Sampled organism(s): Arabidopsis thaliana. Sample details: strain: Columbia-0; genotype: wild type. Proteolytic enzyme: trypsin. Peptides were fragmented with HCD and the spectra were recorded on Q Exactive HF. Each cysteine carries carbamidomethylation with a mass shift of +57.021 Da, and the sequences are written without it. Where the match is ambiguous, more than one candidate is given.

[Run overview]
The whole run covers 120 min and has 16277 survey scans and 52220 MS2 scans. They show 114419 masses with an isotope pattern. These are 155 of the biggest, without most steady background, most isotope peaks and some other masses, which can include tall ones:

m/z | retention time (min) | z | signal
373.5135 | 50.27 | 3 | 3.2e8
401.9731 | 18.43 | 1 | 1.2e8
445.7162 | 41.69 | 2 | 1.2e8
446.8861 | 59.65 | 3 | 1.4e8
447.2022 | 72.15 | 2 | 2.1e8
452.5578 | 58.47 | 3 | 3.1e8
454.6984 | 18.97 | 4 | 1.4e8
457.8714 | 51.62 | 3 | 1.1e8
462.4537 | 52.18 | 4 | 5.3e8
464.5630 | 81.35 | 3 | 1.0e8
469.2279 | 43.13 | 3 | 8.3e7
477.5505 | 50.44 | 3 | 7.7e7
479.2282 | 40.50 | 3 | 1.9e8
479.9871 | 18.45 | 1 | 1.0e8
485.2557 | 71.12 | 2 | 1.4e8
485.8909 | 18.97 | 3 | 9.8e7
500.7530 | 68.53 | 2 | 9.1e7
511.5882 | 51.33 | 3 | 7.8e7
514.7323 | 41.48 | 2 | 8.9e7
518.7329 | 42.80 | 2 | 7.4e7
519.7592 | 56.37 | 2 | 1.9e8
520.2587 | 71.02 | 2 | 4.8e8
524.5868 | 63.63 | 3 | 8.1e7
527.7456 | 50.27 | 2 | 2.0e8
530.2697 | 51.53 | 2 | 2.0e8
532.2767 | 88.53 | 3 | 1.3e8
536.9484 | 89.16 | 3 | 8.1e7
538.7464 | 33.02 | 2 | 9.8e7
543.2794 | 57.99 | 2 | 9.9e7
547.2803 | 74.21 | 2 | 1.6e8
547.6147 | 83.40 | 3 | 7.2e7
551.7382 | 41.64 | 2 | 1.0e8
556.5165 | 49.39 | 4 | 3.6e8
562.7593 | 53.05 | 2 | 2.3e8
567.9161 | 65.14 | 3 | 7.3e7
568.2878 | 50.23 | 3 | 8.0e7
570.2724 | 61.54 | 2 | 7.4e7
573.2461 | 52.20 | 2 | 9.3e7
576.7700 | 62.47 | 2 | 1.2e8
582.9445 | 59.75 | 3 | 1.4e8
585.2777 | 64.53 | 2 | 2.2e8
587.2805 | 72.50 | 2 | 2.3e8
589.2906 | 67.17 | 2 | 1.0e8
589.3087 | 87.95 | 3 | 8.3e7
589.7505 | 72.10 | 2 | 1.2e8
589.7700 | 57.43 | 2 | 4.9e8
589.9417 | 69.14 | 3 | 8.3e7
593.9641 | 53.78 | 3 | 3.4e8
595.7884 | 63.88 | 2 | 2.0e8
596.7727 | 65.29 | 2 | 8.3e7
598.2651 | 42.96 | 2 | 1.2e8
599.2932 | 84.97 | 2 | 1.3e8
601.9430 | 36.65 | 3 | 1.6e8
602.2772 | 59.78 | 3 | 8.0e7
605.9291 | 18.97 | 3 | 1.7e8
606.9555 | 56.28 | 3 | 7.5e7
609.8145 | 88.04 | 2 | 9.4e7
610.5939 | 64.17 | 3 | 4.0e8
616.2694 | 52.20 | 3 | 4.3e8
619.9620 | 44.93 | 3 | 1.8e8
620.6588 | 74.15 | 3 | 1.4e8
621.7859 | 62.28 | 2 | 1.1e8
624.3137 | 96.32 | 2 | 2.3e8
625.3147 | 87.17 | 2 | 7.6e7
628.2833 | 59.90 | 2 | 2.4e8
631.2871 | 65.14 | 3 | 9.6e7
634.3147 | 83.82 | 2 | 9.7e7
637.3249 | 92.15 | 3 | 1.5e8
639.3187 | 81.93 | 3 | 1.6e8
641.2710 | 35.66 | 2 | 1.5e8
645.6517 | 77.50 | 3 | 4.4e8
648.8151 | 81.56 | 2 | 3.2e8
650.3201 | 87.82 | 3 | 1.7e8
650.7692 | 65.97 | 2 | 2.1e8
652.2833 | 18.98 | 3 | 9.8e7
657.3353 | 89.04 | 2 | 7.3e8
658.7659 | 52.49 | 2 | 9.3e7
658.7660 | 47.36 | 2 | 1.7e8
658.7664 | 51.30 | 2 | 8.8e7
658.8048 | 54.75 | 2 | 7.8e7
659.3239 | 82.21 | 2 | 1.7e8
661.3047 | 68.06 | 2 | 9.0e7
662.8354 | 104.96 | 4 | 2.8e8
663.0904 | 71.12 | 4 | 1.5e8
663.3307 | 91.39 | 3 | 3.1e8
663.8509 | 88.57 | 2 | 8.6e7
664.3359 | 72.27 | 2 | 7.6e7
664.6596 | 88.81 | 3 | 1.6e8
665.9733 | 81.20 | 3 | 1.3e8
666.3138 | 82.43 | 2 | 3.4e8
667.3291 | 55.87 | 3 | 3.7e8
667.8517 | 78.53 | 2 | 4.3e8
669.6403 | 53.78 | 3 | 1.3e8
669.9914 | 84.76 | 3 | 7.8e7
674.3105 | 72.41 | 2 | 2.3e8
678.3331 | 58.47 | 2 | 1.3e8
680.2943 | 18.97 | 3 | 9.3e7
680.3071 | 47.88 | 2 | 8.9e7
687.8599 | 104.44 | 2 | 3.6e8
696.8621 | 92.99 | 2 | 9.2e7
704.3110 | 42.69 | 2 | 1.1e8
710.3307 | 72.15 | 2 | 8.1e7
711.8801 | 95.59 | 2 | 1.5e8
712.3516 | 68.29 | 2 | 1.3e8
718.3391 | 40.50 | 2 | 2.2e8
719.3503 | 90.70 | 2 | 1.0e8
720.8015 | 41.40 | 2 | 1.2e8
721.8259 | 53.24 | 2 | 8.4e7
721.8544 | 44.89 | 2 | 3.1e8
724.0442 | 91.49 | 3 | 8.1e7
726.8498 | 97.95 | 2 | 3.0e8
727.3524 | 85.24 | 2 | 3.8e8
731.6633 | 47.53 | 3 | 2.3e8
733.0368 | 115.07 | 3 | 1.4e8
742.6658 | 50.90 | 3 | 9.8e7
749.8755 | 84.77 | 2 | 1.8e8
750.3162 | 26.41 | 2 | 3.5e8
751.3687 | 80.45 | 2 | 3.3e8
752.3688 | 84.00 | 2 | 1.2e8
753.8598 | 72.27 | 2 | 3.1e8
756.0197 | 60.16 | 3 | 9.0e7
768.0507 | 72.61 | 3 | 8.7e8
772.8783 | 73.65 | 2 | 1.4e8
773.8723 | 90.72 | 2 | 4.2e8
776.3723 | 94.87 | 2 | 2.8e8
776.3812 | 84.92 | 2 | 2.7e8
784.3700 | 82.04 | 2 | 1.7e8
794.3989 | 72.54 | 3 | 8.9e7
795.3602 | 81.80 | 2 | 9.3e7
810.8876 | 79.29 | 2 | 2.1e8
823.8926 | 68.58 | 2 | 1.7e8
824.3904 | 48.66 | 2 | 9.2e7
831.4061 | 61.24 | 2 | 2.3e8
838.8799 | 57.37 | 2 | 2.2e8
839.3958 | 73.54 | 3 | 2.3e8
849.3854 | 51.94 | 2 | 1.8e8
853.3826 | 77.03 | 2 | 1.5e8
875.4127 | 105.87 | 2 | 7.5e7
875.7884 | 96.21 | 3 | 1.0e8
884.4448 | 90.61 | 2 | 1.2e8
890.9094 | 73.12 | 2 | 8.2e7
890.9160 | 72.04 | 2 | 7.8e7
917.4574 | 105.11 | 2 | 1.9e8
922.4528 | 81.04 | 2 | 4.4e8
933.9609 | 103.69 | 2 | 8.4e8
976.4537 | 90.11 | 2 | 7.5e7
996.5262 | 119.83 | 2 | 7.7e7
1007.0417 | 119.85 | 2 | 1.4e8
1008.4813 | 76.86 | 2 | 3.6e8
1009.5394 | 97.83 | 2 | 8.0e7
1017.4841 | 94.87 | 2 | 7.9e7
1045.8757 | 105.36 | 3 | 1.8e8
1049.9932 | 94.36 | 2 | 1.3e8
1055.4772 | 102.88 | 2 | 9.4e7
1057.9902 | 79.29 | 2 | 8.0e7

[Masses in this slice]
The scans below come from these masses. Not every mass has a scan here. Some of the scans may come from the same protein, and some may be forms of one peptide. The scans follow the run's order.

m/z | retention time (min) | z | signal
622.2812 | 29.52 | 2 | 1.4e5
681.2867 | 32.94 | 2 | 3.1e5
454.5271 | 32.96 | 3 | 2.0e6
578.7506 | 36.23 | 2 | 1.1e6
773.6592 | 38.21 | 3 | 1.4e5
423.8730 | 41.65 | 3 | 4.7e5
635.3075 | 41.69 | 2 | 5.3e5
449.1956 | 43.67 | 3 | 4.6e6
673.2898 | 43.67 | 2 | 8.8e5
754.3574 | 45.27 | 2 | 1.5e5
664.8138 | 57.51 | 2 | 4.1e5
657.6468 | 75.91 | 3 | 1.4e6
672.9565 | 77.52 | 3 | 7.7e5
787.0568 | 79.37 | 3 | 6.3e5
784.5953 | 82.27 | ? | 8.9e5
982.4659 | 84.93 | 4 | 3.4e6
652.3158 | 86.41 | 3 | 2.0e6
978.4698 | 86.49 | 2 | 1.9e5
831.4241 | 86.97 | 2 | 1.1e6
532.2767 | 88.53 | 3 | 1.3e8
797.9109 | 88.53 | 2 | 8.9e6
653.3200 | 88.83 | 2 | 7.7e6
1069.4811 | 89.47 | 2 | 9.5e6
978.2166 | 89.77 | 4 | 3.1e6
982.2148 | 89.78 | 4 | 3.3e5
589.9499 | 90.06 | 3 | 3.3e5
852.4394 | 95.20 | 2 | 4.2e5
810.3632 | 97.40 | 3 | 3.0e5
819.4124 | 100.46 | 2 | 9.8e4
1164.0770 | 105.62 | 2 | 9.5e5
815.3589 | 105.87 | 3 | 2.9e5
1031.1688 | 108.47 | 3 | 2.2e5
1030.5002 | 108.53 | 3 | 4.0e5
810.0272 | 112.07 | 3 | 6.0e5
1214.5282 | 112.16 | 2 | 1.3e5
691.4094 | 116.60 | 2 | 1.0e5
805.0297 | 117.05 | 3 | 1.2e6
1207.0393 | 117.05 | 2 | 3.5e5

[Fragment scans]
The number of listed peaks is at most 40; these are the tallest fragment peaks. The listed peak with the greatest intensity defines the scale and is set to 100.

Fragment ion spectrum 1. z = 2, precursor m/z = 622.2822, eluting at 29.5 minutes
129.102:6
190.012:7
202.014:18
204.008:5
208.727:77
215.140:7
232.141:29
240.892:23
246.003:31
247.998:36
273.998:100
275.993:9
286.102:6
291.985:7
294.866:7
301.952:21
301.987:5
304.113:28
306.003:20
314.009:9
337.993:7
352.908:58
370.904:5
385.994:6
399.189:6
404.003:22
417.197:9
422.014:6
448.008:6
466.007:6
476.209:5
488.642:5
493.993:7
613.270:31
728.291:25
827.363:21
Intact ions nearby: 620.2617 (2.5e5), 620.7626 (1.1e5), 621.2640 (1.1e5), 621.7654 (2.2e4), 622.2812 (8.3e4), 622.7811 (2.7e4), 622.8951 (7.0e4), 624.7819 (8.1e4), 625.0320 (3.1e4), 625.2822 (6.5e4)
Peaks accounted for:
  232.141 y2
  286.102 b3-H2O
  304.113 b3
  399.189 b4-H2O
  417.197 b4
  476.209 y4
  613.270 y5
  728.291 y6
  827.363 y7
Interpretation: SDTLVDHEDGR (very high)
From: Uncharacterized protein T18B22.90 (T18B22.90, Q9M1N5)

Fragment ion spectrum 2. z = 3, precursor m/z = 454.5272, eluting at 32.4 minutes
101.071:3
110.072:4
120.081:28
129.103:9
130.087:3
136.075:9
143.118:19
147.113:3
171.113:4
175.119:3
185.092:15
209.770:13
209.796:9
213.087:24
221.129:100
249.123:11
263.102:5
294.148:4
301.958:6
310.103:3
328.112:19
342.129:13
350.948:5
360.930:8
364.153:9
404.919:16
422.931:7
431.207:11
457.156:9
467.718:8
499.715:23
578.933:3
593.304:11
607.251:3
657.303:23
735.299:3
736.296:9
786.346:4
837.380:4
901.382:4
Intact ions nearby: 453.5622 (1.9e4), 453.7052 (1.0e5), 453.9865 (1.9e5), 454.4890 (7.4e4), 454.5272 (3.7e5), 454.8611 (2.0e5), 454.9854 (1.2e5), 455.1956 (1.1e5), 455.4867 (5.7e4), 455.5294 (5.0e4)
Peaks accounted for:
  110.072 immonium H
  120.081 immonium F
  129.103 y1-H2O
  130.087 y1-NH3
  147.113 y1
  185.092 internal-DP-CO
  213.087 internal-DP
  221.129 a2
  249.123 b2
  263.102 internal-FD
  294.148 y2
  328.112 internal-DPD
  342.129 internal-PDE
  364.153 b3
  431.207 y3
  457.156 internal-DPDE
  467.718 y8-CH4SO²⁺
  499.715 y8²⁺
  593.304 y5-CH4SO
  657.303 y5
  786.346 y6
Interpretation: TFDPDEPEHM[Oxidation]K (very high)
From: NEDD8-activating enzyme E1 catalytic subunit (ECR1, O65041)

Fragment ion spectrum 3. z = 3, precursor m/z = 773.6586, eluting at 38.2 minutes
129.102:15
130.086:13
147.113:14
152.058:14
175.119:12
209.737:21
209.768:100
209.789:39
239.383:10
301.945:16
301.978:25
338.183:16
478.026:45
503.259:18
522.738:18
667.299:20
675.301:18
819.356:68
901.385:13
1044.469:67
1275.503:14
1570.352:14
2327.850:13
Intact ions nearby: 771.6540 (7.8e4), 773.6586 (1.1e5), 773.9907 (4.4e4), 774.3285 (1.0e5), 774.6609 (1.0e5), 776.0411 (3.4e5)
Peaks accounted for:
  175.119 y1
  338.183 b3
  503.259 y5
  522.738 y11²⁺
  667.299 b6
  675.301 y7
  819.356 y9
  901.385 b8
  1044.469 y11
  1275.503 b11
Interpretation: LHSDDVSM[Oxidation]VDCPQGSGDAAGER (high)
From: hypothetical protein (AT9943_LOCUS14298, A0A7G2EWY5)

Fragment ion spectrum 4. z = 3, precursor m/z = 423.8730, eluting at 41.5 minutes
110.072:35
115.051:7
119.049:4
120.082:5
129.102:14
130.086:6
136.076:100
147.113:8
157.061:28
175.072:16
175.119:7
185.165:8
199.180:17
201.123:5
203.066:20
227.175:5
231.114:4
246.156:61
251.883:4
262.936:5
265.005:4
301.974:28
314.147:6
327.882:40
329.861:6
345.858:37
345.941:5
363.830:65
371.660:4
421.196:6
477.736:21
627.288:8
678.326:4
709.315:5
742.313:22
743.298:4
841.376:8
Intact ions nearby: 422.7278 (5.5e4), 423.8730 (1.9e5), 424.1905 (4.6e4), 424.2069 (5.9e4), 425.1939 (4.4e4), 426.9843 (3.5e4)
Peaks accounted for:
  110.072 immonium H
  175.072 a2
  175.119 y1
  203.066 b2
  246.156 y2
  314.147 y5²⁺
  371.660 y6²⁺
  421.196 y7²⁺
  477.736 y8²⁺
  627.288 y5
  742.313 y6
  841.376 y7
Interpretation: SDILVDHEDAR (very high)
From: Uncharacterized protein T18B22.90 (T18B22.90, Q9M1N5)

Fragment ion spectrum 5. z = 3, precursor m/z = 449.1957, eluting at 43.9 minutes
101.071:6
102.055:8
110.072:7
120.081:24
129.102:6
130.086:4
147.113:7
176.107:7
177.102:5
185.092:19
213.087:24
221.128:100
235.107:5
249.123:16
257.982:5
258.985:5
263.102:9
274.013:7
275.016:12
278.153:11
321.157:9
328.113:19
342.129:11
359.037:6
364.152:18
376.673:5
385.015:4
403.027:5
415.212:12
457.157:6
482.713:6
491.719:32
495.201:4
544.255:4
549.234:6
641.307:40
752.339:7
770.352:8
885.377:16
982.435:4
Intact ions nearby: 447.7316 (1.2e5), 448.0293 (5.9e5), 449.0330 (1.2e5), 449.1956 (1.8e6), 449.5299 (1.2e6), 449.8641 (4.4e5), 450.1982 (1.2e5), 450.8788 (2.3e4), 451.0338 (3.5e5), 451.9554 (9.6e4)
Relative to scan 2, the neutral mass is about 15.99 Da lighter. The peaks in common include scan 2's b2, b3 and y1. Shifted by that mass, divided by the ion's charge: scan 2's y2 to 278.153, y3 to 415.212, y5 to 641.307, y6 to 770.352, y8²⁺ to 491.719.
Peaks accounted for:
  102.055 immonium E
  110.072 immonium H
  120.081 immonium F
  129.102 y1-H2O
  130.086 y1-NH3
  147.113 y1
  185.092 internal-DP-CO
  213.087 internal-DP
  221.128 a2
  235.107 internal-FD-CO
  249.123 b2
  263.102 internal-FD
  278.153 y2
  321.157 y5²⁺
  328.113 internal-DPD
  342.129 internal-PDE
  364.152 b3
  376.673 y6-H2O²⁺
  415.212 y3
  457.157 internal-DPDE
  482.713 y8-H2O²⁺
  491.719 y8²⁺
  495.201 internal-PEHM
  544.255 y4
  549.234 y9²⁺
  641.307 y5
  752.339 y6-H2O
  770.352 y6
  885.377 y7
  982.435 y8
Interpretation: TFDPDEPEHMK (very high)
From: NEDD8-activating enzyme E1 catalytic subunit (ECR1, O65041)

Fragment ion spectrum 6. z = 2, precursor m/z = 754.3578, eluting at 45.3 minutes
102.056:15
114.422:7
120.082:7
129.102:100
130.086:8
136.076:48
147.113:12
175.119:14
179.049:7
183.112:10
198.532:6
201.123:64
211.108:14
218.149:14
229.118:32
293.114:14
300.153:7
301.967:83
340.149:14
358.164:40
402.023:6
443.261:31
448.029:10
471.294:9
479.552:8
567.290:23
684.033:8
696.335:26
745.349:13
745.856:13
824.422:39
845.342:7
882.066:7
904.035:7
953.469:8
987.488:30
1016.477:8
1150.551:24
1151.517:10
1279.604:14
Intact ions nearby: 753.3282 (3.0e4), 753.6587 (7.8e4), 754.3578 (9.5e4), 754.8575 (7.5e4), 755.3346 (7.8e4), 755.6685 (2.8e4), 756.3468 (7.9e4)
Peaks accounted for:
  102.056 a1
  136.076 immonium Y
  175.119 y1
  201.123 a2
  211.108 b2-H2O
  229.118 b2
  293.114 internal-EY
  340.149 b3-H2O
  358.164 b3
  567.290 y4
  696.335 y5
  745.349 precursor-H2O²⁺
  745.856 precursor-NH3²⁺
  824.422 y6
  987.488 y7
  1150.551 y8
  1279.604 y9
Interpretation: EVEYYKEYQTR (very high)
From: GDSL esterase/lipase At4g26790 (At4g26790, Q8VY93)

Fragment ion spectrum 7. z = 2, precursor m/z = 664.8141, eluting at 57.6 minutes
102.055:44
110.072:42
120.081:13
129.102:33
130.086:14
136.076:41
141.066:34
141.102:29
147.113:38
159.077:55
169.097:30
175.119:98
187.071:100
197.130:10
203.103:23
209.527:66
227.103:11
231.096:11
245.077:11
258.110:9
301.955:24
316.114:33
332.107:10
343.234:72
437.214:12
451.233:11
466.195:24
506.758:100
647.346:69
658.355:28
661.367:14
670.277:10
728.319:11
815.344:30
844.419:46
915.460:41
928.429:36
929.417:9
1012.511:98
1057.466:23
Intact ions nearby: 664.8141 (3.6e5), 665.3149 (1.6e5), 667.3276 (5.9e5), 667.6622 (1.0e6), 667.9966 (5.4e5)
Peaks accounted for:
  102.055 immonium E
  129.102 y1-H2O
  130.086 y1-NH3
  136.076 immonium Y
  141.066 b2-H2O
  147.113 y1
  159.077 b2
  728.319 y6
  815.344 y7
  928.429 y8
  1057.466 y9
Interpretation: SAIELSTSDYDK (very high)
From: Chaperonin CPN60, mitochondrial (CPN60, P29197)
Further peaks fit a co-eluting peptide: ADEPAGEWEPVK (2+), giving b2 187.071, b3 316.114, y3 343.234, y5 658.355, y7 844.419, y8 915.460, y9 1012.511

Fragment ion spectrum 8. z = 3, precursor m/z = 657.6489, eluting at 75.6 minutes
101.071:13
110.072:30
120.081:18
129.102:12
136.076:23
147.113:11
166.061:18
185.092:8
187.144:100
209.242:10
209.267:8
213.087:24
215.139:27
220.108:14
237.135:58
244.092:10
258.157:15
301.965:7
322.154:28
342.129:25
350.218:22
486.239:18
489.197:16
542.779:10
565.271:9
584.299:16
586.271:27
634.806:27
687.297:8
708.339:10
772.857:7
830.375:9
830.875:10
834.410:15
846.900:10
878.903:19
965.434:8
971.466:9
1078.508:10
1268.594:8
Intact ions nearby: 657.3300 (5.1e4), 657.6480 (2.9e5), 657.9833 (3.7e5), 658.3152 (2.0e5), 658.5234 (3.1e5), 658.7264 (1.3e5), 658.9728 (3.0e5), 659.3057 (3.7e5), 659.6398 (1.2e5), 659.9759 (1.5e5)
Peaks accounted for:
  110.072 immonium H
  120.081 immonium F
  185.092 internal-PD-CO
  187.144 a2
  213.087 internal-PD
  215.139 b2
  258.157 y2-CH4SO
  322.154 y2
  342.129 internal-PDE
  486.239 y8²⁺
  489.197 internal-PDEF
  586.271 y10²⁺
  634.806 y11²⁺
  708.339 y12²⁺
  772.857 y13²⁺
  830.375 y14²⁺
  830.875 y14²⁺ iso1
  834.410 y7
  846.900 y15-CH4SO²⁺
  878.903 y15²⁺
  971.466 y8
  1268.594 y11
Interpretation: TLPDEFPEAHGLINDM[Oxidation]R (very high)
From: Aspartate--tRNA ligase, chloroplastic/mitochondrial (At4g33760, F4JJT9)

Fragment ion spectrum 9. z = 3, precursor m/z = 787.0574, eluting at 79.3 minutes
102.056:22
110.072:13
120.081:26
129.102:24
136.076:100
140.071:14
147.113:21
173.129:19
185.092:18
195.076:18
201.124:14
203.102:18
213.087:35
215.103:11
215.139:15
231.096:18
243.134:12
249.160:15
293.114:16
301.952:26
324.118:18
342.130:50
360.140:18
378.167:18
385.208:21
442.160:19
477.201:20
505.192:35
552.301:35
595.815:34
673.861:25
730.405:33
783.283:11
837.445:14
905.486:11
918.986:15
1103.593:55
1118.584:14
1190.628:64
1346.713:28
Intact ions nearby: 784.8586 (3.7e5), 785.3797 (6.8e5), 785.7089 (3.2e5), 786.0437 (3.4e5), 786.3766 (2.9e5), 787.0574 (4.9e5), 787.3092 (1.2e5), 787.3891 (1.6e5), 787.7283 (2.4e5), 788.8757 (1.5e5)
Peaks accounted for:
  102.056 a1
  129.102 y1-H2O
  136.076 immonium Y
  147.113 y1
  185.092 internal-SP
  203.102 a2
  213.087 b2-H2O
  215.103 internal-DV
  215.139 internal-EI-CO
  231.096 b2
  243.134 internal-EI
  293.114 internal-EY
  342.130 b3-H2O
  360.140 b3
  378.167 internal-YDV
  385.208 internal-DVLG
  442.160 internal-YYD
  505.192 b4-H2O
  552.301 y10²⁺
  595.815 y11²⁺
  673.861 y13²⁺
  730.405 y14²⁺
  783.283 b6-H2O
  837.445 y16²⁺
  905.486 y8
  918.986 y17²⁺
  1103.593 y10
  1190.628 y11
  1346.713 y13
Interpretation: ETEYYDVLGVSPTATESEIKK (very high)
From: Chaperone protein dnaJ 10 (ATJ10, Q8GYX8)

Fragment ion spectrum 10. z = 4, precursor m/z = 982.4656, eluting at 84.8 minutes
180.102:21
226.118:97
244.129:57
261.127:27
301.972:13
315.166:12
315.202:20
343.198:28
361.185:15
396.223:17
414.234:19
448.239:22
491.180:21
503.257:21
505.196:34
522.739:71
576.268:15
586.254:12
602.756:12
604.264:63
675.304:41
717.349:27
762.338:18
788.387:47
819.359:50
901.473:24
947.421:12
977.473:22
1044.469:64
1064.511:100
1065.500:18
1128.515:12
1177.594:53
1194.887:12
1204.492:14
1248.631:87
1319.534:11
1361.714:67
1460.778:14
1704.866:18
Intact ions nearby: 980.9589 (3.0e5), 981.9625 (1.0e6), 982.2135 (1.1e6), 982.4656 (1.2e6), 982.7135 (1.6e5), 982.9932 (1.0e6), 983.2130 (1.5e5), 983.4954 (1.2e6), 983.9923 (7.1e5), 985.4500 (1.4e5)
Peaks accounted for:
  226.118 b3-H2O
  244.129 b3
  315.202 a4
  343.198 b4
  361.185 y3
  396.223 b5-H2O
  414.234 b5
  503.257 y5
  522.739 y11²⁺
  602.756 y12²⁺
  675.304 y7
  762.338 y8
  819.359 y9
  947.421 y10
  1044.469 y11
  1204.492 y12
  1319.534 y13
Interpretation: GSVVAQGNPILGVHIYLHSDDVSM[Oxidation]VDCPQGSGDAAGER at M+3 (moderate); GSVVAQGN[Deamidated]PILGVHIYLHSDDVSM[Oxidation]VDCPQGSGDAAGER at M+2 (very low)
From: hypothetical protein (AT9943_LOCUS14298, A0A7G2EWY5)

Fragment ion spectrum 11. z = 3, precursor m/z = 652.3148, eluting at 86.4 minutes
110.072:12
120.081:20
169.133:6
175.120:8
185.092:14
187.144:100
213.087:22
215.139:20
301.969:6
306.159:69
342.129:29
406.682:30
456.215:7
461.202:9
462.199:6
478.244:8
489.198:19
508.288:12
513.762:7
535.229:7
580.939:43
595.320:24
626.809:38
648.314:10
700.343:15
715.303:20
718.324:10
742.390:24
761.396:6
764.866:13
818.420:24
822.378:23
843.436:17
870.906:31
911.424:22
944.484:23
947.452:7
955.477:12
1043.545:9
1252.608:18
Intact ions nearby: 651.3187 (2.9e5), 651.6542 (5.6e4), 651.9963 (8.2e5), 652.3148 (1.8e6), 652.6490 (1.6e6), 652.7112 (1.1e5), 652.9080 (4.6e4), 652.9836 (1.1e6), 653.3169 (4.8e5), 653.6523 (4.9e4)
Compared with scan 8, the neutral mass is about 16.00 Da lighter. Recurring here: scan 8's b2. Moved by the same mass, divided by the ion's charge: that scan's y2 to 306.159, y7 to 818.420, y8 to 955.477, y8²⁺ to 478.244, y11 to 1252.608.
Peaks accounted for:
  110.072 immonium H
  120.081 immonium F
  175.120 y1
  185.092 internal-PD-CO
  187.144 a2
  213.087 internal-PD
  215.139 b2
  306.159 y2
  342.129 internal-PDE
  478.244 y8²⁺
  489.198 internal-PDEF
  513.762 y9²⁺
  535.229 y4
  580.939 y15³⁺
  626.809 y11²⁺
  648.314 y5
  700.343 y12²⁺
  761.396 y6
  764.866 y13²⁺
  818.420 y7
  822.378 y14²⁺
  870.906 y15²⁺
  955.477 y8
  1252.608 y11
Interpretation: TLPDEFPEAHGLINDMR (very high)
From: Aspartate--tRNA ligase, chloroplastic/mitochondrial (At4g33760, F4JJT9)
Further peaks fit a co-eluting peptide: IGHDYEPVVTTFSGLYR (3+), giving y4 508.288, y5 595.320, b6 715.303, y6 742.390, y7 843.436, b8 911.424, y8 944.484, y9 1043.545

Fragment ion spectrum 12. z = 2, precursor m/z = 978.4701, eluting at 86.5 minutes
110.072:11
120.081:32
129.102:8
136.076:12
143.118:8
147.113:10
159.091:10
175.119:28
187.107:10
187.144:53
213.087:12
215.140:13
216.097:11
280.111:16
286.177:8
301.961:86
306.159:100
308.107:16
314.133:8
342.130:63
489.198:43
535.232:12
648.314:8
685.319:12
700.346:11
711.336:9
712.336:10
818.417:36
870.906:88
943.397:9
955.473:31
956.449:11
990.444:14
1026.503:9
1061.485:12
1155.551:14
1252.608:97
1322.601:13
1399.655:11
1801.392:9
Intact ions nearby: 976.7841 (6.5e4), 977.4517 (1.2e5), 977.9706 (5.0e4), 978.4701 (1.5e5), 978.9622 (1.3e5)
Peaks accounted for:
  110.072 immonium H
  120.081 immonium F
  175.119 y1
  187.144 a2
  213.087 internal-PD
  215.140 b2
  306.159 y2
  342.130 internal-PDE
  489.198 internal-PDEF
  535.232 y4
  648.314 y5
  685.319 b6-H2O
  700.346 y12²⁺
  818.417 y7
  870.906 y15²⁺
  955.473 y8
  1026.503 y9
  1155.551 y10
  1252.608 y11
  1399.655 y12
Interpretation: TLPDEFPEAHGLINDMR at M+1 (very high)
From: Aspartate--tRNA ligase, chloroplastic/mitochondrial (At4g33760, F4JJT9)

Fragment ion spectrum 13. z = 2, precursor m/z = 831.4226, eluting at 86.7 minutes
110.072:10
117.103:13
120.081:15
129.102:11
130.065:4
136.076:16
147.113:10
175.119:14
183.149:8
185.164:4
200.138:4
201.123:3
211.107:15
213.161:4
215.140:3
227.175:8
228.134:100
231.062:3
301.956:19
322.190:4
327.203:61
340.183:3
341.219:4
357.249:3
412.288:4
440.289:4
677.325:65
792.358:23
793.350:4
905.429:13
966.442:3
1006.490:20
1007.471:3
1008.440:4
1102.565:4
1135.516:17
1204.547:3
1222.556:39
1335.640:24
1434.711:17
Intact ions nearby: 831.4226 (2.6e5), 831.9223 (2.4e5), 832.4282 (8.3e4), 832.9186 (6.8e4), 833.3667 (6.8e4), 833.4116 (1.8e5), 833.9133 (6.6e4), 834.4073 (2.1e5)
Peaks accounted for:
  120.081 immonium F
  175.119 y1
  185.164 internal-VL-CO
  200.138 a2
  201.123 internal-LS
  211.107 b2-NH3
  213.161 internal-VL
  215.140 internal-TI
  228.134 b2
  322.190 y2
  327.203 b3
  341.219 internal-QVL
  440.289 b4
  677.325 y5
  792.358 y6
  905.429 y7
  1006.490 y8
  1135.516 y9
  1204.547 y10-H2O
  1222.556 y10
  1335.640 y11
  1434.711 y12
Interpretation: VQVLSETIDPEEFR (very high)
From: Probable L-gulonolactone oxidase 4 (GULLO4, Q9FM82)

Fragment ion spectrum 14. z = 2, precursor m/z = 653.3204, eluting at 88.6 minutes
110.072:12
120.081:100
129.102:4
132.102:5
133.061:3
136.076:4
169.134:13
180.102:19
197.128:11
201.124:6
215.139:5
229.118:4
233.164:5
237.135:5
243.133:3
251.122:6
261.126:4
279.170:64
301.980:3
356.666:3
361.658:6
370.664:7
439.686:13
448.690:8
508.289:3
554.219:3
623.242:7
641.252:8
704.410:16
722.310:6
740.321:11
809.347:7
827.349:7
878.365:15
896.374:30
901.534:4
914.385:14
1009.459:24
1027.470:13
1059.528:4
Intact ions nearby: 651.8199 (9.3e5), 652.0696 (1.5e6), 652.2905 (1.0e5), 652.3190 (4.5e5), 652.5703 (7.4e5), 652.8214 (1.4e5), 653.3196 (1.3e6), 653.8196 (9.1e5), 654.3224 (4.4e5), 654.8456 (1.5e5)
Peaks accounted for:
  110.072 immonium H
  120.081 immonium F
  132.102 y1
  201.124 internal-SI
  237.135 b2
  279.170 y2
  361.658 b7-H2O²⁺
  370.664 b7²⁺
  448.690 b9-H2O²⁺
  554.219 b5
  623.242 b6-H2O
  641.252 b6
  722.310 b7-H2O
  740.321 b7
  809.347 b8-H2O
  827.349 b8
  896.374 b9-H2O
  914.385 b9
  1009.459 b10-H2O
  1027.470 b10
Interpretation: VHDDSSVSSIFL (very high)
From: Ribose-phosphate pyrophosphokinase 1, chloroplastic (PRS1, Q42581) (or a close relative)

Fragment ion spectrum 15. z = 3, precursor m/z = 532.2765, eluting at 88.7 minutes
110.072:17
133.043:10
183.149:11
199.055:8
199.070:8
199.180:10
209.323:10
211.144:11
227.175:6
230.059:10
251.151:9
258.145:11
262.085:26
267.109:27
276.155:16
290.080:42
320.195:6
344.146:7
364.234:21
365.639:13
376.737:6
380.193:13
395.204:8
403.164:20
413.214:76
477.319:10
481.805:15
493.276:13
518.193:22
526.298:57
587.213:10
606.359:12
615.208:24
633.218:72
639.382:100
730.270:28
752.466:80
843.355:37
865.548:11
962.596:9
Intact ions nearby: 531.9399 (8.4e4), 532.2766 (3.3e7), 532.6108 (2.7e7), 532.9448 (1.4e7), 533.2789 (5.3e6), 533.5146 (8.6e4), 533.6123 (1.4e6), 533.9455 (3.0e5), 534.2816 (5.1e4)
Peaks accounted for:
  110.072 immonium H
  133.043 a1
  183.149 internal-PL-CO
  199.180 internal-LI-CO
  211.144 internal-PL
  227.175 internal-LI
  251.151 internal-IH
  258.145 y2-H2O
  262.085 a2
  267.109 internal-HE
  276.155 y2
  290.080 b2
  320.195 y5²⁺
  344.146 internal-LDD
  364.234 internal-LIH
  376.737 y6²⁺
  380.193 internal-IHE
  395.204 y3-H2O
  403.164 b3
  413.214 y3
  477.319 internal-ILIH
  481.805 y8²⁺
  493.276 internal-LIHE
  518.193 b4
  526.298 y4
  615.208 b5-H2O
  633.218 b5
  639.382 y5
  730.270 b6
  752.466 y6
  843.355 b7
  865.548 y7
  962.596 y8
Interpretation: CELDDPLILIHEK (very high)
From: Chaperonin CPN60, mitochondrial (CPN60, P29197)

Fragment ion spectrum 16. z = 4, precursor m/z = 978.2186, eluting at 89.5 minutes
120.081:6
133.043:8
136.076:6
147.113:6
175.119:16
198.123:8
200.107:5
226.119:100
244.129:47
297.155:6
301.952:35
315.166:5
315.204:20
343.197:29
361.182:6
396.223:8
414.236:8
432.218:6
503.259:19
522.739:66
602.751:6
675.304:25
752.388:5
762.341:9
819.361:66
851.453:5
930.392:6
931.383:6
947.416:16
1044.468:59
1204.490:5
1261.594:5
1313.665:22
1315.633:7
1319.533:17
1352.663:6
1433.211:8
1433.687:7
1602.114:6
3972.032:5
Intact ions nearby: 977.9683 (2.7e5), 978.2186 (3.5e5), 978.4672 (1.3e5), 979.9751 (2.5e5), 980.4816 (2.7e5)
Peaks accounted for:
  133.043 immonium C(cam)
  136.076 immonium Y
  175.119 y1
  226.119 b3-H2O
  244.129 b3
  315.204 a4
  343.197 b4
  361.182 y3
  396.223 b5-H2O
  414.236 b5
  432.218 y4
  503.259 y5
  522.739 y11²⁺
  602.751 y12²⁺
  675.304 y7
  762.341 y8
  819.361 y9
  851.453 b17-NH3²⁺
  930.392 y10-NH3
  947.416 y10
  1044.468 y11
  1204.490 y12
  1319.533 y13
  1352.663 b26²⁺
Interpretation: GSVVAQGNPILGVHIYLHSDDVSMVDCPQGSGDAAGER at M+2 (high)
From: hypothetical protein (AT9943_LOCUS14298, A0A7G2EWY5)

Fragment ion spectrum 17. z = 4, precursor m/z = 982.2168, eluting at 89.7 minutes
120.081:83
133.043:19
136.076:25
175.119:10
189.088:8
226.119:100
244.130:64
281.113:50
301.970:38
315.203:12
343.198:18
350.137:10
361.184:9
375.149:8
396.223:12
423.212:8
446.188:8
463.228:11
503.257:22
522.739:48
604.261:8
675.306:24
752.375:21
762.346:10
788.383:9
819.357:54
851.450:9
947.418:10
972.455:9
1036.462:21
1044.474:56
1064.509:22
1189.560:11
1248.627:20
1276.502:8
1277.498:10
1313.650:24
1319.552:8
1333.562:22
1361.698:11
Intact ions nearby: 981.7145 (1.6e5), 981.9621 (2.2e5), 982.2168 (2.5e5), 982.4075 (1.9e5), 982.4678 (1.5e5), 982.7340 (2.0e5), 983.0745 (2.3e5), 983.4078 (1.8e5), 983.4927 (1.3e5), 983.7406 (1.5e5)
Peaks accounted for:
  133.043 immonium C(cam)
  136.076 immonium Y
  175.119 y1
  226.119 b3-H2O
  244.130 b3
  315.203 a4
  343.198 b4
  361.184 y3
  396.223 b5-H2O
  503.257 y5
  522.739 y11²⁺
  675.306 y7
  762.346 y8
  819.357 y9
  947.418 y10
  1044.474 y11
Interpretation: GSVVAQGNPILGVHIYLHSDDVSM[Oxidation]VDCPQGSGDAAGER at M+2 (high)
From: hypothetical protein (AT9943_LOCUS14298, A0A7G2EWY5)

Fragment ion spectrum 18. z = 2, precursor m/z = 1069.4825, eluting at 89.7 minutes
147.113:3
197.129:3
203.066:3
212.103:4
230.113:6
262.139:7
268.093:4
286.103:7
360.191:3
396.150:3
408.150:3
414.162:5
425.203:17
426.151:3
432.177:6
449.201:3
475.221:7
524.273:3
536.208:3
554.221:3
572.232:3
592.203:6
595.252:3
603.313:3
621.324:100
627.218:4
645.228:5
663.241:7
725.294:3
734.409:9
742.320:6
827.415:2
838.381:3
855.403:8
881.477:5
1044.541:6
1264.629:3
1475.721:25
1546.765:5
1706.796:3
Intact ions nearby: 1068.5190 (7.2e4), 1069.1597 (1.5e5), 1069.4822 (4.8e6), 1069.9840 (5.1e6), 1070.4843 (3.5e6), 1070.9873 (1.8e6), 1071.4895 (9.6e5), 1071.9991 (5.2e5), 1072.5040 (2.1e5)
Peaks accounted for:
  147.113 y1
  197.129 internal-PV
  203.066 b2
  212.103 internal-PN
  230.113 internal-TQ
  262.139 y2
  286.103 b3-H2O
  360.191 internal-PVY
  414.162 b4-H2O
  425.203 y3
  432.177 b4
  475.221 internal-PVYD
  524.273 y4
  592.203 b5
  595.252 internal-PNGYY
  603.313 y5-H2O
  621.324 y5
  645.228 b6-H2O
  663.241 b6
  734.409 y6
  742.320 internal-PNGYYF
  881.477 y7
  1044.541 y8
  1264.629 y10
  1475.721 y12
  1546.765 y13
  1706.796 y14
Interpretation: DSTQCAPNGYYFIPVYDK (very high)
From: hypothetical protein (AT9943_LOCUS14298, A0A7G2EWY5)

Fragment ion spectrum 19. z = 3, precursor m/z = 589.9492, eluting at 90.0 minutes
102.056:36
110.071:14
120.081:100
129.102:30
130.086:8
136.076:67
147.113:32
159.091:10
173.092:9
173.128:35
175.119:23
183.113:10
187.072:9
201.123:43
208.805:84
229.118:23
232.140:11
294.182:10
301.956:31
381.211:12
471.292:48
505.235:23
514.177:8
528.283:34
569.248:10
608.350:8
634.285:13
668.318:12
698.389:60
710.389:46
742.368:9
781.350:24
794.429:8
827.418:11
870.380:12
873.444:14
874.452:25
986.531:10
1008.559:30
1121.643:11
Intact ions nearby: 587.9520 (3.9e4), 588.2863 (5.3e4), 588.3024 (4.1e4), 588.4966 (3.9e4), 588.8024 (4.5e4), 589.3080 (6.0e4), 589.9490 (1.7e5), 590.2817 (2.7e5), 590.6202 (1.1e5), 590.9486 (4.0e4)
Peaks accounted for:
  102.056 immonium E
  110.071 immonium H
  120.081 immonium F
  129.102 y1-H2O
  130.086 y1-NH3
  147.113 y1
  173.128 a2
  183.113 b2-H2O
  201.123 b2
  294.182 y2
  381.211 y3
  528.283 y4
  569.248 b5
  668.318 b6
  698.389 y6
  827.418 y7
  870.380 b8
Interpretation: SLCHAVSDAEGIFSFK (very high)
From: hypothetical protein (AT9943_LOCUS14298, A0A7G2EWY5)

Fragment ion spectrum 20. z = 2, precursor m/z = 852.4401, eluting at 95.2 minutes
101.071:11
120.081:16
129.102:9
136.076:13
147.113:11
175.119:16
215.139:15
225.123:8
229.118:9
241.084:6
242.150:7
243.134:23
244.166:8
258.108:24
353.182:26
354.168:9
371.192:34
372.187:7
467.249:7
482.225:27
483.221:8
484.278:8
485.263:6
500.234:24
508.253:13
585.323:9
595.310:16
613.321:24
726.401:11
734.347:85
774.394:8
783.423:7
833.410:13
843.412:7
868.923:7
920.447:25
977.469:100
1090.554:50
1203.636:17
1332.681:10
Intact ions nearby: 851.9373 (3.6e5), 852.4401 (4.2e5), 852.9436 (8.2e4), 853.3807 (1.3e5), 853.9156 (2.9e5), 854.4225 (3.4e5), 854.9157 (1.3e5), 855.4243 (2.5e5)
Peaks accounted for:
  101.071 immonium Q
  120.081 immonium F
  175.119 y1
  215.139 a2
  225.123 b2-H2O
  242.150 internal-LQ
  243.134 b2
  258.108 internal-QE
  353.182 b3-H2O
  354.168 b3-NH3
  371.192 b3
  482.225 b4-H2O
  484.278 internal-LQEL
  500.234 b4
  508.253 y4
  585.323 a5
  595.310 b5-H2O
  613.321 b5
  726.401 b6
  734.347 y6
  783.423 b7
  833.410 y7
  920.447 y8
  977.469 y9
  1090.554 y10
  1203.636 y11
  1332.681 y12
Interpretation: ELQELLGSVPEGFER at M+1 (very high)
From: Serine/threonine-protein kinase/endoribonuclease IRE1b (IRE1B, Q93VJ2)

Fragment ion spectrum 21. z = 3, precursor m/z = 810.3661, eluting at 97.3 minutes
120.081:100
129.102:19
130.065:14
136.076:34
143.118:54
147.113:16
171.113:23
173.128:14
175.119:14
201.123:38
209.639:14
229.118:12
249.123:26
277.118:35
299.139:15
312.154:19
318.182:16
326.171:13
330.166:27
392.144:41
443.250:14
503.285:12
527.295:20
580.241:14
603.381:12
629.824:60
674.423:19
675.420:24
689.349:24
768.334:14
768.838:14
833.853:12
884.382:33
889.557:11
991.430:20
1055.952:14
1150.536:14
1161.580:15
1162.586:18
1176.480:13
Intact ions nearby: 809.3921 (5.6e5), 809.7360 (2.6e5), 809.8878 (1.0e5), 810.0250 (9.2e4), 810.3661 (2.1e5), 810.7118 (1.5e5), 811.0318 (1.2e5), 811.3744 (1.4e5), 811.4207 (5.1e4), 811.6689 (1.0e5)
Peaks accounted for:
  120.081 immonium F
  129.102 y1-H2O
  143.118 a2
  147.113 y1
  171.113 b2
  318.182 b3
  392.144 internal-FED
  580.241 y5
  768.334 y14²⁺
  768.838 y14²⁺ iso1
  833.853 y15²⁺
  884.382 y16²⁺
  991.430 y18²⁺
  1055.952 y19²⁺
  1176.480 y11
Interpretation: GIFEDVTMIM[Oxidation]VGDHGMVGTCDK at M+1 (moderate); GIFEDVTM[Oxidation]IMVGDHGMVGTCDK at M+1 (very low)
From: Alkaline-phosphatase-like family protein (At4g29680, Q9SU83)

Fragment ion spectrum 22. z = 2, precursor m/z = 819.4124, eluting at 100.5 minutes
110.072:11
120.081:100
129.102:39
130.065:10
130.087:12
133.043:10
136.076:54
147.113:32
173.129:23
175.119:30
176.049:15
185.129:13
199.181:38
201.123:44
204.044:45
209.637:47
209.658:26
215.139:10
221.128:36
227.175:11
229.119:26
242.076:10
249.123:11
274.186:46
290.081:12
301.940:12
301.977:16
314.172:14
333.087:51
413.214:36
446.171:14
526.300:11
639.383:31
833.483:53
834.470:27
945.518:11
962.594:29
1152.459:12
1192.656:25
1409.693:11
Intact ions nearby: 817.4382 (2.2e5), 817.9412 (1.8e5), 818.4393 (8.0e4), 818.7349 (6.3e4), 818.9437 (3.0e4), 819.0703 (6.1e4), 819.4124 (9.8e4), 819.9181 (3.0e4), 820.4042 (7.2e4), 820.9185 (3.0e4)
Compared with scan 15, this peptide measures about 43.00 Da heavier. Shared peaks include that scan's y3, y4, y5 and y8. Shifted by that mass: scan 15's b2 to 333.087, b3 to 446.171.
Peaks accounted for:
  110.072 immonium H
  129.102 y1-H2O
  130.087 y1-NH3
  133.043 immonium C(cam)
  147.113 y1
  176.049 a1
  204.044 b1
  333.087 b2
  413.214 y3
  446.171 b3
  526.300 y4
  639.383 y5
  962.594 y8
  1192.656 y10
Interpretation: [Carbamyl]-CELDDPLILIHEK (high)
From: Chaperonin CPN60, mitochondrial (CPN60, P29197)

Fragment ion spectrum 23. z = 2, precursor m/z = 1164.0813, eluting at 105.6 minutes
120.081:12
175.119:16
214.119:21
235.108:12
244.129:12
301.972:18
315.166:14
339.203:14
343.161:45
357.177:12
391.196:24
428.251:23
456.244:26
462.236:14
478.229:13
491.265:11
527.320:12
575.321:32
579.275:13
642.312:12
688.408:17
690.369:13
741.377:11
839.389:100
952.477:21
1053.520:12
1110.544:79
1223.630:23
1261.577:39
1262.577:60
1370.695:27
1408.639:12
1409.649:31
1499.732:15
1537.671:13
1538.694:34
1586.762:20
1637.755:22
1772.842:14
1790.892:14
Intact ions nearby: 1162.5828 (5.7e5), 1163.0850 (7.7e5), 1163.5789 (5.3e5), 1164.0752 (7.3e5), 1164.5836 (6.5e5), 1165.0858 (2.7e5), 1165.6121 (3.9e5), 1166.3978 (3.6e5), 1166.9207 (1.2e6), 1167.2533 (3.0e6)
Peaks accounted for:
  120.081 immonium F
  175.119 y1
  214.119 b2
  315.166 a3
  343.161 b3
  357.177 internal-NEI
  391.196 y3
  428.251 a4
  456.244 b4
  478.229 y4
  579.275 y5
  741.377 b7
  839.389 y7
  952.477 y8
  1053.520 y9
  1110.544 y10
  1223.630 y11
  1370.695 y12
  1499.732 y13
  1586.762 y14
  1772.842 y16
Interpretation: VNEIVDASEFIGTLPYTSTDR (high)
From: Serine/threonine-protein kinase/endoribonuclease IRE1b (IRE1B, Q93VJ2)
Further peaks fit a co-eluting peptide: IFSGVALVEFPTEEDAQNVMK (2+), giving y4 491.265, b6 575.321, b7 688.408, y11 1261.577, y12 1408.639

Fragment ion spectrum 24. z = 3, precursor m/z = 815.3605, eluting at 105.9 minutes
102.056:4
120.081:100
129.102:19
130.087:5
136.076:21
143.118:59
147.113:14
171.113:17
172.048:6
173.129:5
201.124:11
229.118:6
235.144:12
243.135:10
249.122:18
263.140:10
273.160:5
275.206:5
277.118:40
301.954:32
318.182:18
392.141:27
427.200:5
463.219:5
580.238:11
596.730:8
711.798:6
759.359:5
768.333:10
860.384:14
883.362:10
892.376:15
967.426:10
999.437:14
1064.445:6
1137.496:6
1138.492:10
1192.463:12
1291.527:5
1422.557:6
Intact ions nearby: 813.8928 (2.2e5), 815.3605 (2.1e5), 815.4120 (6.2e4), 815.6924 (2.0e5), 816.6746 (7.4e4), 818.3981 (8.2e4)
Peaks accounted for:
  102.056 immonium E
  120.081 immonium F
  129.102 y1-H2O
  130.087 y1-NH3
  143.118 a2
  147.113 y1
  171.113 b2
  173.129 internal-VT-CO
  201.124 internal-VT
  249.122 internal-FE-CO
  277.118 internal-FE
  318.182 b3
  580.238 y5
  596.730 y11²⁺
  711.798 y13²⁺
  768.333 y14²⁺
  883.362 y8
  892.376 y16²⁺
  967.426 y18-CH4SO²⁺
  999.437 y18²⁺
  1137.496 y20²⁺
  1192.463 y11
  1291.527 y12
  1422.557 y13
Interpretation: GIFEDVTM[Oxidation]IMVGDHGM[Oxidation]VGTCDK (very high)
From: Alkaline-phosphatase-like family protein (At4g29680, Q9SU83)

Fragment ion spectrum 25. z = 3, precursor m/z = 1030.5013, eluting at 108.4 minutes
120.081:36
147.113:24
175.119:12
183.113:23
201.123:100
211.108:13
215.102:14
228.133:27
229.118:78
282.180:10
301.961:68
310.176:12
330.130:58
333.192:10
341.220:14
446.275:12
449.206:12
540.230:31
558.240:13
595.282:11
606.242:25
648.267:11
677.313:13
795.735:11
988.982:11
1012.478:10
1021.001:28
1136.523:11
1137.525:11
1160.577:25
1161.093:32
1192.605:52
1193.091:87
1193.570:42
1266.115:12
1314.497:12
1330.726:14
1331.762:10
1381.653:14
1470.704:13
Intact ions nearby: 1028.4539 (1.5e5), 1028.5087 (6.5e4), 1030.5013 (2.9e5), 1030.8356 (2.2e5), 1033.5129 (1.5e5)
Peaks accounted for:
  120.081 immonium F
  147.113 y1
  201.123 a2
  211.108 b2-H2O
  215.102 internal-VD
  229.118 b2
  310.176 b3-H2O
  330.130 internal-VDD
  540.230 b5-H2O
  558.240 b5
  1012.478 y18-NH3²⁺
  1021.001 y18²⁺
  1266.115 y22²⁺
  1330.726 y12
Interpretation: EVVDDFPFVAM[Oxidation]DTEFPGIVCRPVGTFK at M+1 (low)
From: Probable CCR4-associated factor 1 homolog 7 (CAF1-7, Q9SKZ2), if the peptide is right

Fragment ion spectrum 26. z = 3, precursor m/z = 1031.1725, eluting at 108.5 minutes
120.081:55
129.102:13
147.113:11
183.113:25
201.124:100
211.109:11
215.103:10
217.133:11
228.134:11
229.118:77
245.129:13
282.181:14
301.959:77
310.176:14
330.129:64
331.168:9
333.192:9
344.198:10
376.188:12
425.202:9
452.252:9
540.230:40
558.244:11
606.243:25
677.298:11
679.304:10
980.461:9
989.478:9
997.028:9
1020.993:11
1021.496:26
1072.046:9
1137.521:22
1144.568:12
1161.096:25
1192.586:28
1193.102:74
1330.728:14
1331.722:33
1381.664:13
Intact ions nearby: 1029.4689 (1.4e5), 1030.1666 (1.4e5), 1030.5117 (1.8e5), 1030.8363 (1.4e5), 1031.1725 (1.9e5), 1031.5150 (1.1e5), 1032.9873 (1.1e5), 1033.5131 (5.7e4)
Peaks accounted for:
  120.081 immonium F
  129.102 y1-H2O
  147.113 y1
  201.124 a2
  211.109 b2-H2O
  215.103 internal-VD
  217.133 internal-FP-CO
  229.118 b2
  245.129 internal-FP
  310.176 b3-H2O
  330.129 internal-VDD
  344.198 internal-PFV
  425.202 b4-H2O
  452.252 y4
  540.230 b5-H2O
  558.244 b5
  677.298 internal-PFVAM[Oxidation]D
  1020.993 y18²⁺
  1021.496 y18²⁺ iso1
  1192.586 y21²⁺
  1330.728 y12
  1331.722 y12 iso1
Interpretation: EVVDDFPFVAM[Oxidation]DTEFPGIVCRPVGTFK at M+3 (high)
From: Probable CCR4-associated factor 1 homolog 7 (CAF1-7, Q9SKZ2)

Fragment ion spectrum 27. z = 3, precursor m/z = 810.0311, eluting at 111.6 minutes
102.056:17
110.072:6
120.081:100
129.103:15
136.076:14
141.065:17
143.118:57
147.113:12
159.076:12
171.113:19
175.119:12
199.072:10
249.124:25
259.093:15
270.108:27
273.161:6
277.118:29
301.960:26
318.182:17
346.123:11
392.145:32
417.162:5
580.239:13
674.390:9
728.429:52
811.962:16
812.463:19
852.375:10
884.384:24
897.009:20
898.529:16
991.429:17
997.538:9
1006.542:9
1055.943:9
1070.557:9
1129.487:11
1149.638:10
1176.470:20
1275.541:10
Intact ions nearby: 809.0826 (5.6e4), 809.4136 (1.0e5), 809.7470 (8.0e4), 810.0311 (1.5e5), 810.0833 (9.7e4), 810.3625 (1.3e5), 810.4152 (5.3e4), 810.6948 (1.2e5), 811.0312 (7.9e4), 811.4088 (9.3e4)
Peaks accounted for:
  102.056 immonium E
  110.072 immonium H
  120.081 immonium F
  129.103 y1-H2O
  141.065 internal-GT-H2O
  143.118 a2
  147.113 y1
  159.076 internal-GT
  171.113 b2
  249.124 internal-FE-CO
  277.118 internal-FE
  318.182 b3
  392.145 internal-FED
  580.239 y5
  884.384 y16²⁺
  991.429 y18²⁺
  1055.943 y19²⁺
  1129.487 y20²⁺
  1176.470 y11
  1275.541 y12
Interpretation: GIFEDVTMIM[Oxidation]VGDHGMVGTCDK (low); GIFEDVTM[Oxidation]IMVGDHGMVGTCDK (low)
From: Alkaline-phosphatase-like family protein (At4g29680, Q9SU83)

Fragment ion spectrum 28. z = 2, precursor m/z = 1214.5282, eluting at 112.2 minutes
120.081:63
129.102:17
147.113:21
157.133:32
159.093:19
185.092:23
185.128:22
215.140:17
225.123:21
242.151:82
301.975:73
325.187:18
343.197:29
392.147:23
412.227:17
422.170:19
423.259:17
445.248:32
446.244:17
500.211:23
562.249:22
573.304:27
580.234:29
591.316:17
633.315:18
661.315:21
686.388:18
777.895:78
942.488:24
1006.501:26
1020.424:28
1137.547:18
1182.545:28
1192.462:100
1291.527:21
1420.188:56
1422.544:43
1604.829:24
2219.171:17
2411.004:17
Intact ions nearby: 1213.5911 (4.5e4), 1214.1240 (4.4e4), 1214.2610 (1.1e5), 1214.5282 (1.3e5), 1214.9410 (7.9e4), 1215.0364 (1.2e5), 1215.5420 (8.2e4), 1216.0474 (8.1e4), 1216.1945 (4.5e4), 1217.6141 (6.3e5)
Relative to scan 24, this peptide measures about 16.02 Da lighter. The peaks in common include that scan's y1, y5, y11 and y12.
Peaks accounted for:
  120.081 immonium F
  129.102 y1-H2O
  147.113 y1
  392.147 internal-FED
  422.170 y3
  445.248 internal-VTMI
  562.249 b5
  580.234 y5
  661.315 b6
  1006.501 b9
  1020.424 y9
  1137.547 b10
  1192.462 y11
  1291.527 y12
Interpretation: GIFEDVTMIMVGDHGM[Oxidation]VGTCDK (high)
From: Alkaline-phosphatase-like family protein (At4g29680, Q9SU83)

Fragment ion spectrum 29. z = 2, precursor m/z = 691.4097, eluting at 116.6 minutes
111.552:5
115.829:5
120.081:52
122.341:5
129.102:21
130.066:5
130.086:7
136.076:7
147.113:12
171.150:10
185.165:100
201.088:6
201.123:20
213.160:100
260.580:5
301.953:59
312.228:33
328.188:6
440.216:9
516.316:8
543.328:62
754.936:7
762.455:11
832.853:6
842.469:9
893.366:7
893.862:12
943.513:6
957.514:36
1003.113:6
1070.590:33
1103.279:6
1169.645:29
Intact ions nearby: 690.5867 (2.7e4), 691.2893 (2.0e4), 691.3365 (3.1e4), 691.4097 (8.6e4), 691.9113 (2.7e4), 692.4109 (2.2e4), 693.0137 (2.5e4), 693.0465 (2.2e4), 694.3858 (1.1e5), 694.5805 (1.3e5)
Peaks accounted for:
  129.102 y1-H2O
  130.086 y1-NH3
  147.113 y1
  185.165 a2
  213.160 b2
  312.228 b3
  328.188 internal-VLD
  543.328 y4
  842.469 y7
  957.514 y8
  1070.590 y9
  1169.645 y10
Interpretation: LVVLDDLAPWIK (very high)
From: Alkaline-phosphatase-like family protein (At4g29680, Q9SU83)

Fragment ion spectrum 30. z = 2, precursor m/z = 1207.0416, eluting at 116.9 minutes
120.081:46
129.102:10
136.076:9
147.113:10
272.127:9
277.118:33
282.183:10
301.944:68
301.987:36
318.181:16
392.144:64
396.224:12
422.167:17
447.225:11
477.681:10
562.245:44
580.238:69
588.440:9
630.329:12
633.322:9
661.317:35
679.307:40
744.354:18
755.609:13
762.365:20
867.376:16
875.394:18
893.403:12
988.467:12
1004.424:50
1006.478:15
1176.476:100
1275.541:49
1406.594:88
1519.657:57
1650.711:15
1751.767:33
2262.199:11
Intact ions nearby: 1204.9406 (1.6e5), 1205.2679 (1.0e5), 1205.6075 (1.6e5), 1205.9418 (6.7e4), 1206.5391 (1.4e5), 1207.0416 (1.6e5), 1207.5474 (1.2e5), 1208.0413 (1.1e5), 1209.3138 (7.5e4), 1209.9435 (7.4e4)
Peaks accounted for:
  120.081 immonium F
  129.102 y1-H2O
  147.113 y1
  277.118 internal-FE
  318.181 b3
  392.144 internal-FED
  422.167 y3
  447.225 b4
  562.245 b5
  580.238 y5
  633.322 a6
  661.317 b6
  679.307 y6
  744.354 b7-H2O
  762.365 b7
  867.376 y8
  875.394 b8-H2O
  893.403 b8
  988.467 b9-H2O
  1004.424 y9
  1006.478 b9
  1176.476 y11
  1275.541 y12
  1406.594 y13
  1519.657 y14
  1650.711 y15
  1751.767 y16
Interpretation: GIFEDVTMIMVGDHGMVGTCDK at M+1 (very high)
From: Alkaline-phosphatase-like family protein (At4g29680, Q9SU83)

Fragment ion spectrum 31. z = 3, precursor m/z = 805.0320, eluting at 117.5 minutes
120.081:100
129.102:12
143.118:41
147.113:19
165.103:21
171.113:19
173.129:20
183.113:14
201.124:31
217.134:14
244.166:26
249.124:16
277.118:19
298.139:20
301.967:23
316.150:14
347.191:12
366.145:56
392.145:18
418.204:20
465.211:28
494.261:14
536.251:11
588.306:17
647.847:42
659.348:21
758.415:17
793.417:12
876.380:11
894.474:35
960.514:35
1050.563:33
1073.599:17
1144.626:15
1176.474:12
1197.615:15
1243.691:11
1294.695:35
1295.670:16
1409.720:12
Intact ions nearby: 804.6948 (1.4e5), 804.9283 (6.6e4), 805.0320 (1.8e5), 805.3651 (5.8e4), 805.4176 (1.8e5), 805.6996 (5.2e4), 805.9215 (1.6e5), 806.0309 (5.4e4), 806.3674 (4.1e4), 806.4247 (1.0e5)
Peaks accounted for:
  120.081 immonium F
  129.102 y1-H2O
  143.118 a2
  147.113 y1
  171.113 b2
  298.139 internal-DVT-H2O
  316.150 internal-DVT
  392.145 internal-FED
  876.380 y16²⁺
  1176.474 y11
Interpretation: GIFEDVTMIMVGDHGMVGTCDK at M+1 (low)
From: Alkaline-phosphatase-like family protein (At4g29680, Q9SU83), if the peptide is right

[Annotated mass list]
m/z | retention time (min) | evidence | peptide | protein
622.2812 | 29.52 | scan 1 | SDTLVDHEDGR | T18B22.90
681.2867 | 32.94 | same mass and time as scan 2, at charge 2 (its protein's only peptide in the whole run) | TFDPDEPEHM[Oxidation]K | ECR1 (rests on one peptide)
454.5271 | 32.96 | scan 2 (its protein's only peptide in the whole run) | TFDPDEPEHM[Oxidation]K | ECR1 (rests on one peptide)
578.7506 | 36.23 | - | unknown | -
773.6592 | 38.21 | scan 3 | LHSDDVSM[Oxidation]VDCPQGSGDAAGER | hypothetical protein (A0A7G2EWY5)
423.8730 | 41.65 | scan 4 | SDILVDHEDAR | T18B22.90
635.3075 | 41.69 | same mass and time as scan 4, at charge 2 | SDILVDHEDAR | T18B22.90
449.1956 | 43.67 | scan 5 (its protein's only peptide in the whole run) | TFDPDEPEHMK | ECR1 (rests on one peptide)
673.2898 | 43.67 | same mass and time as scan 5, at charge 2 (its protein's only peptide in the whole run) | TFDPDEPEHMK | ECR1 (rests on one peptide)
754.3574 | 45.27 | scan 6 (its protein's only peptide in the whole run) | EVEYYKEYQTR | At4g26790 (rests on one peptide)
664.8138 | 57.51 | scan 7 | SAIELSTSDYDK | CPN60
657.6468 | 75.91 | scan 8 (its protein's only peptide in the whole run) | TLPDEFPEAHGLINDM[Oxidation]R | At4g33760 (rests on one peptide)
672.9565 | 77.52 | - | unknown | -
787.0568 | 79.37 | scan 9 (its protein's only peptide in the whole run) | ETEYYDVLGVSPTATESEIKK | ATJ10 (rests on one peptide)
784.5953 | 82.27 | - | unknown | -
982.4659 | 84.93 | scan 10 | GSVVAQGNPILGVHIYLHSDDVSM[Oxidation]VDCPQGSGDAAGER at M+3 (uncertain) | hypothetical protein (A0A7G2EWY5)
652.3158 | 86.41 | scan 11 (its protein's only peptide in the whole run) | TLPDEFPEAHGLINDMR | At4g33760 (rests on one peptide)
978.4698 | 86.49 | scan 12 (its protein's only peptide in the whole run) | TLPDEFPEAHGLINDMR at M+1 | At4g33760 (rests on one peptide)
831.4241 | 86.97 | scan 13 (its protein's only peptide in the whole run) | VQVLSETIDPEEFR | GULLO4 (rests on one peptide)
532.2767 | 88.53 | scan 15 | CELDDPLILIHEK | CPN60
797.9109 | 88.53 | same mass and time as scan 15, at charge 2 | CELDDPLILIHEK | CPN60
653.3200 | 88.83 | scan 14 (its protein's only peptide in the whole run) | VHDDSSVSSIFL | PRS1 (or a close relative) (rests on one peptide)
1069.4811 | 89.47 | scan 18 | DSTQCAPNGYYFIPVYDK | hypothetical protein (A0A7G2EWY5)
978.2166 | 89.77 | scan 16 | GSVVAQGNPILGVHIYLHSDDVSMVDCPQGSGDAAGER at M+2 | hypothetical protein (A0A7G2EWY5)
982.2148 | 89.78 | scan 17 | GSVVAQGNPILGVHIYLHSDDVSM[Oxidation]VDCPQGSGDAAGER at M+2 | hypothetical protein (A0A7G2EWY5)
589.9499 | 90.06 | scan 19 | SLCHAVSDAEGIFSFK | hypothetical protein (A0A7G2EWY5)
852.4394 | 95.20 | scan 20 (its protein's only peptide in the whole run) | ELQELLGSVPEGFER at M+1 | IRE1B (rests on one peptide)
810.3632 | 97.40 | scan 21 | GIFEDVTMIM[Oxidation]VGDHGMVGTCDK at M+1 (site uncertain) | Alkaline-phosphatase-like family protein (Q9SU83)
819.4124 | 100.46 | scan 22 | [Carbamyl]-CELDDPLILIHEK | CPN60
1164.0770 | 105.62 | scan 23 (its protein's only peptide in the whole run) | VNEIVDASEFIGTLPYTSTDR | IRE1B (rests on one peptide)
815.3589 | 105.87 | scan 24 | GIFEDVTM[Oxidation]IMVGDHGM[Oxidation]VGTCDK | Alkaline-phosphatase-like family protein (Q9SU83)
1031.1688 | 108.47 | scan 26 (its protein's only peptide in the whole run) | EVVDDFPFVAM[Oxidation]DTEFPGIVCRPVGTFK at M+3 | CAF1-7 (rests on one peptide)
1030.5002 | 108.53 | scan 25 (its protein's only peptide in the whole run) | EVVDDFPFVAM[Oxidation]DTEFPGIVCRPVGTFK at M+1 (uncertain) | CAF1-7, if the peptide is right (rests on one peptide)
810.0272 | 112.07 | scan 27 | GIFEDVTMIM[Oxidation]VGDHGMVGTCDK (site uncertain) | Alkaline-phosphatase-like family protein (Q9SU83)
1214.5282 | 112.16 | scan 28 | GIFEDVTMIMVGDHGM[Oxidation]VGTCDK | Alkaline-phosphatase-like family protein (Q9SU83)
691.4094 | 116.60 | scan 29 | LVVLDDLAPWIK | Alkaline-phosphatase-like family protein (Q9SU83)
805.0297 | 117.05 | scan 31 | GIFEDVTMIMVGDHGMVGTCDK at M+1 (uncertain) | Alkaline-phosphatase-like family protein (Q9SU83), if the peptide is right
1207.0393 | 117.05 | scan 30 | GIFEDVTMIMVGDHGMVGTCDK at M+1 | Alkaline-phosphatase-like family protein (Q9SU83)

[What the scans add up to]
- Scans 1 and 4: 2 peptides of Uncharacterized protein T18B22.90 (T18B22.90, Q9M1N5). These scans cover residues 648-658 and 701-711 of its 1176 residues.
- Scans 3, 10, 16, 17, 18 and 19: 4 peptides of hypothetical protein (AT9943_LOCUS14298, A0A7G2EWY5). These scans cover residues 104-121, 264-301 and 303-318 of its 1230 residues.
- Scans 7, 15 and 22: 2 peptides of Chaperonin CPN60, mitochondrial (CPN60, P29197). These scans cover residues 243-255 and 381-392 of its 577 residues.
- Scans 20 and 23: 2 peptides of Serine/threonine-protein kinase/endoribonuclease IRE1b (IRE1B, Q93VJ2). These scans cover residues 124-144 and 831-845 of its 881 residues.
- Scans 21, 24, 27, 28, 29 and 30: 2 peptides of Alkaline-phosphatase-like family protein (At4g29680, Q9SU83). These scans cover residues 306-327 and 329-340 of its 496 residues. Scan 31 may belong here too.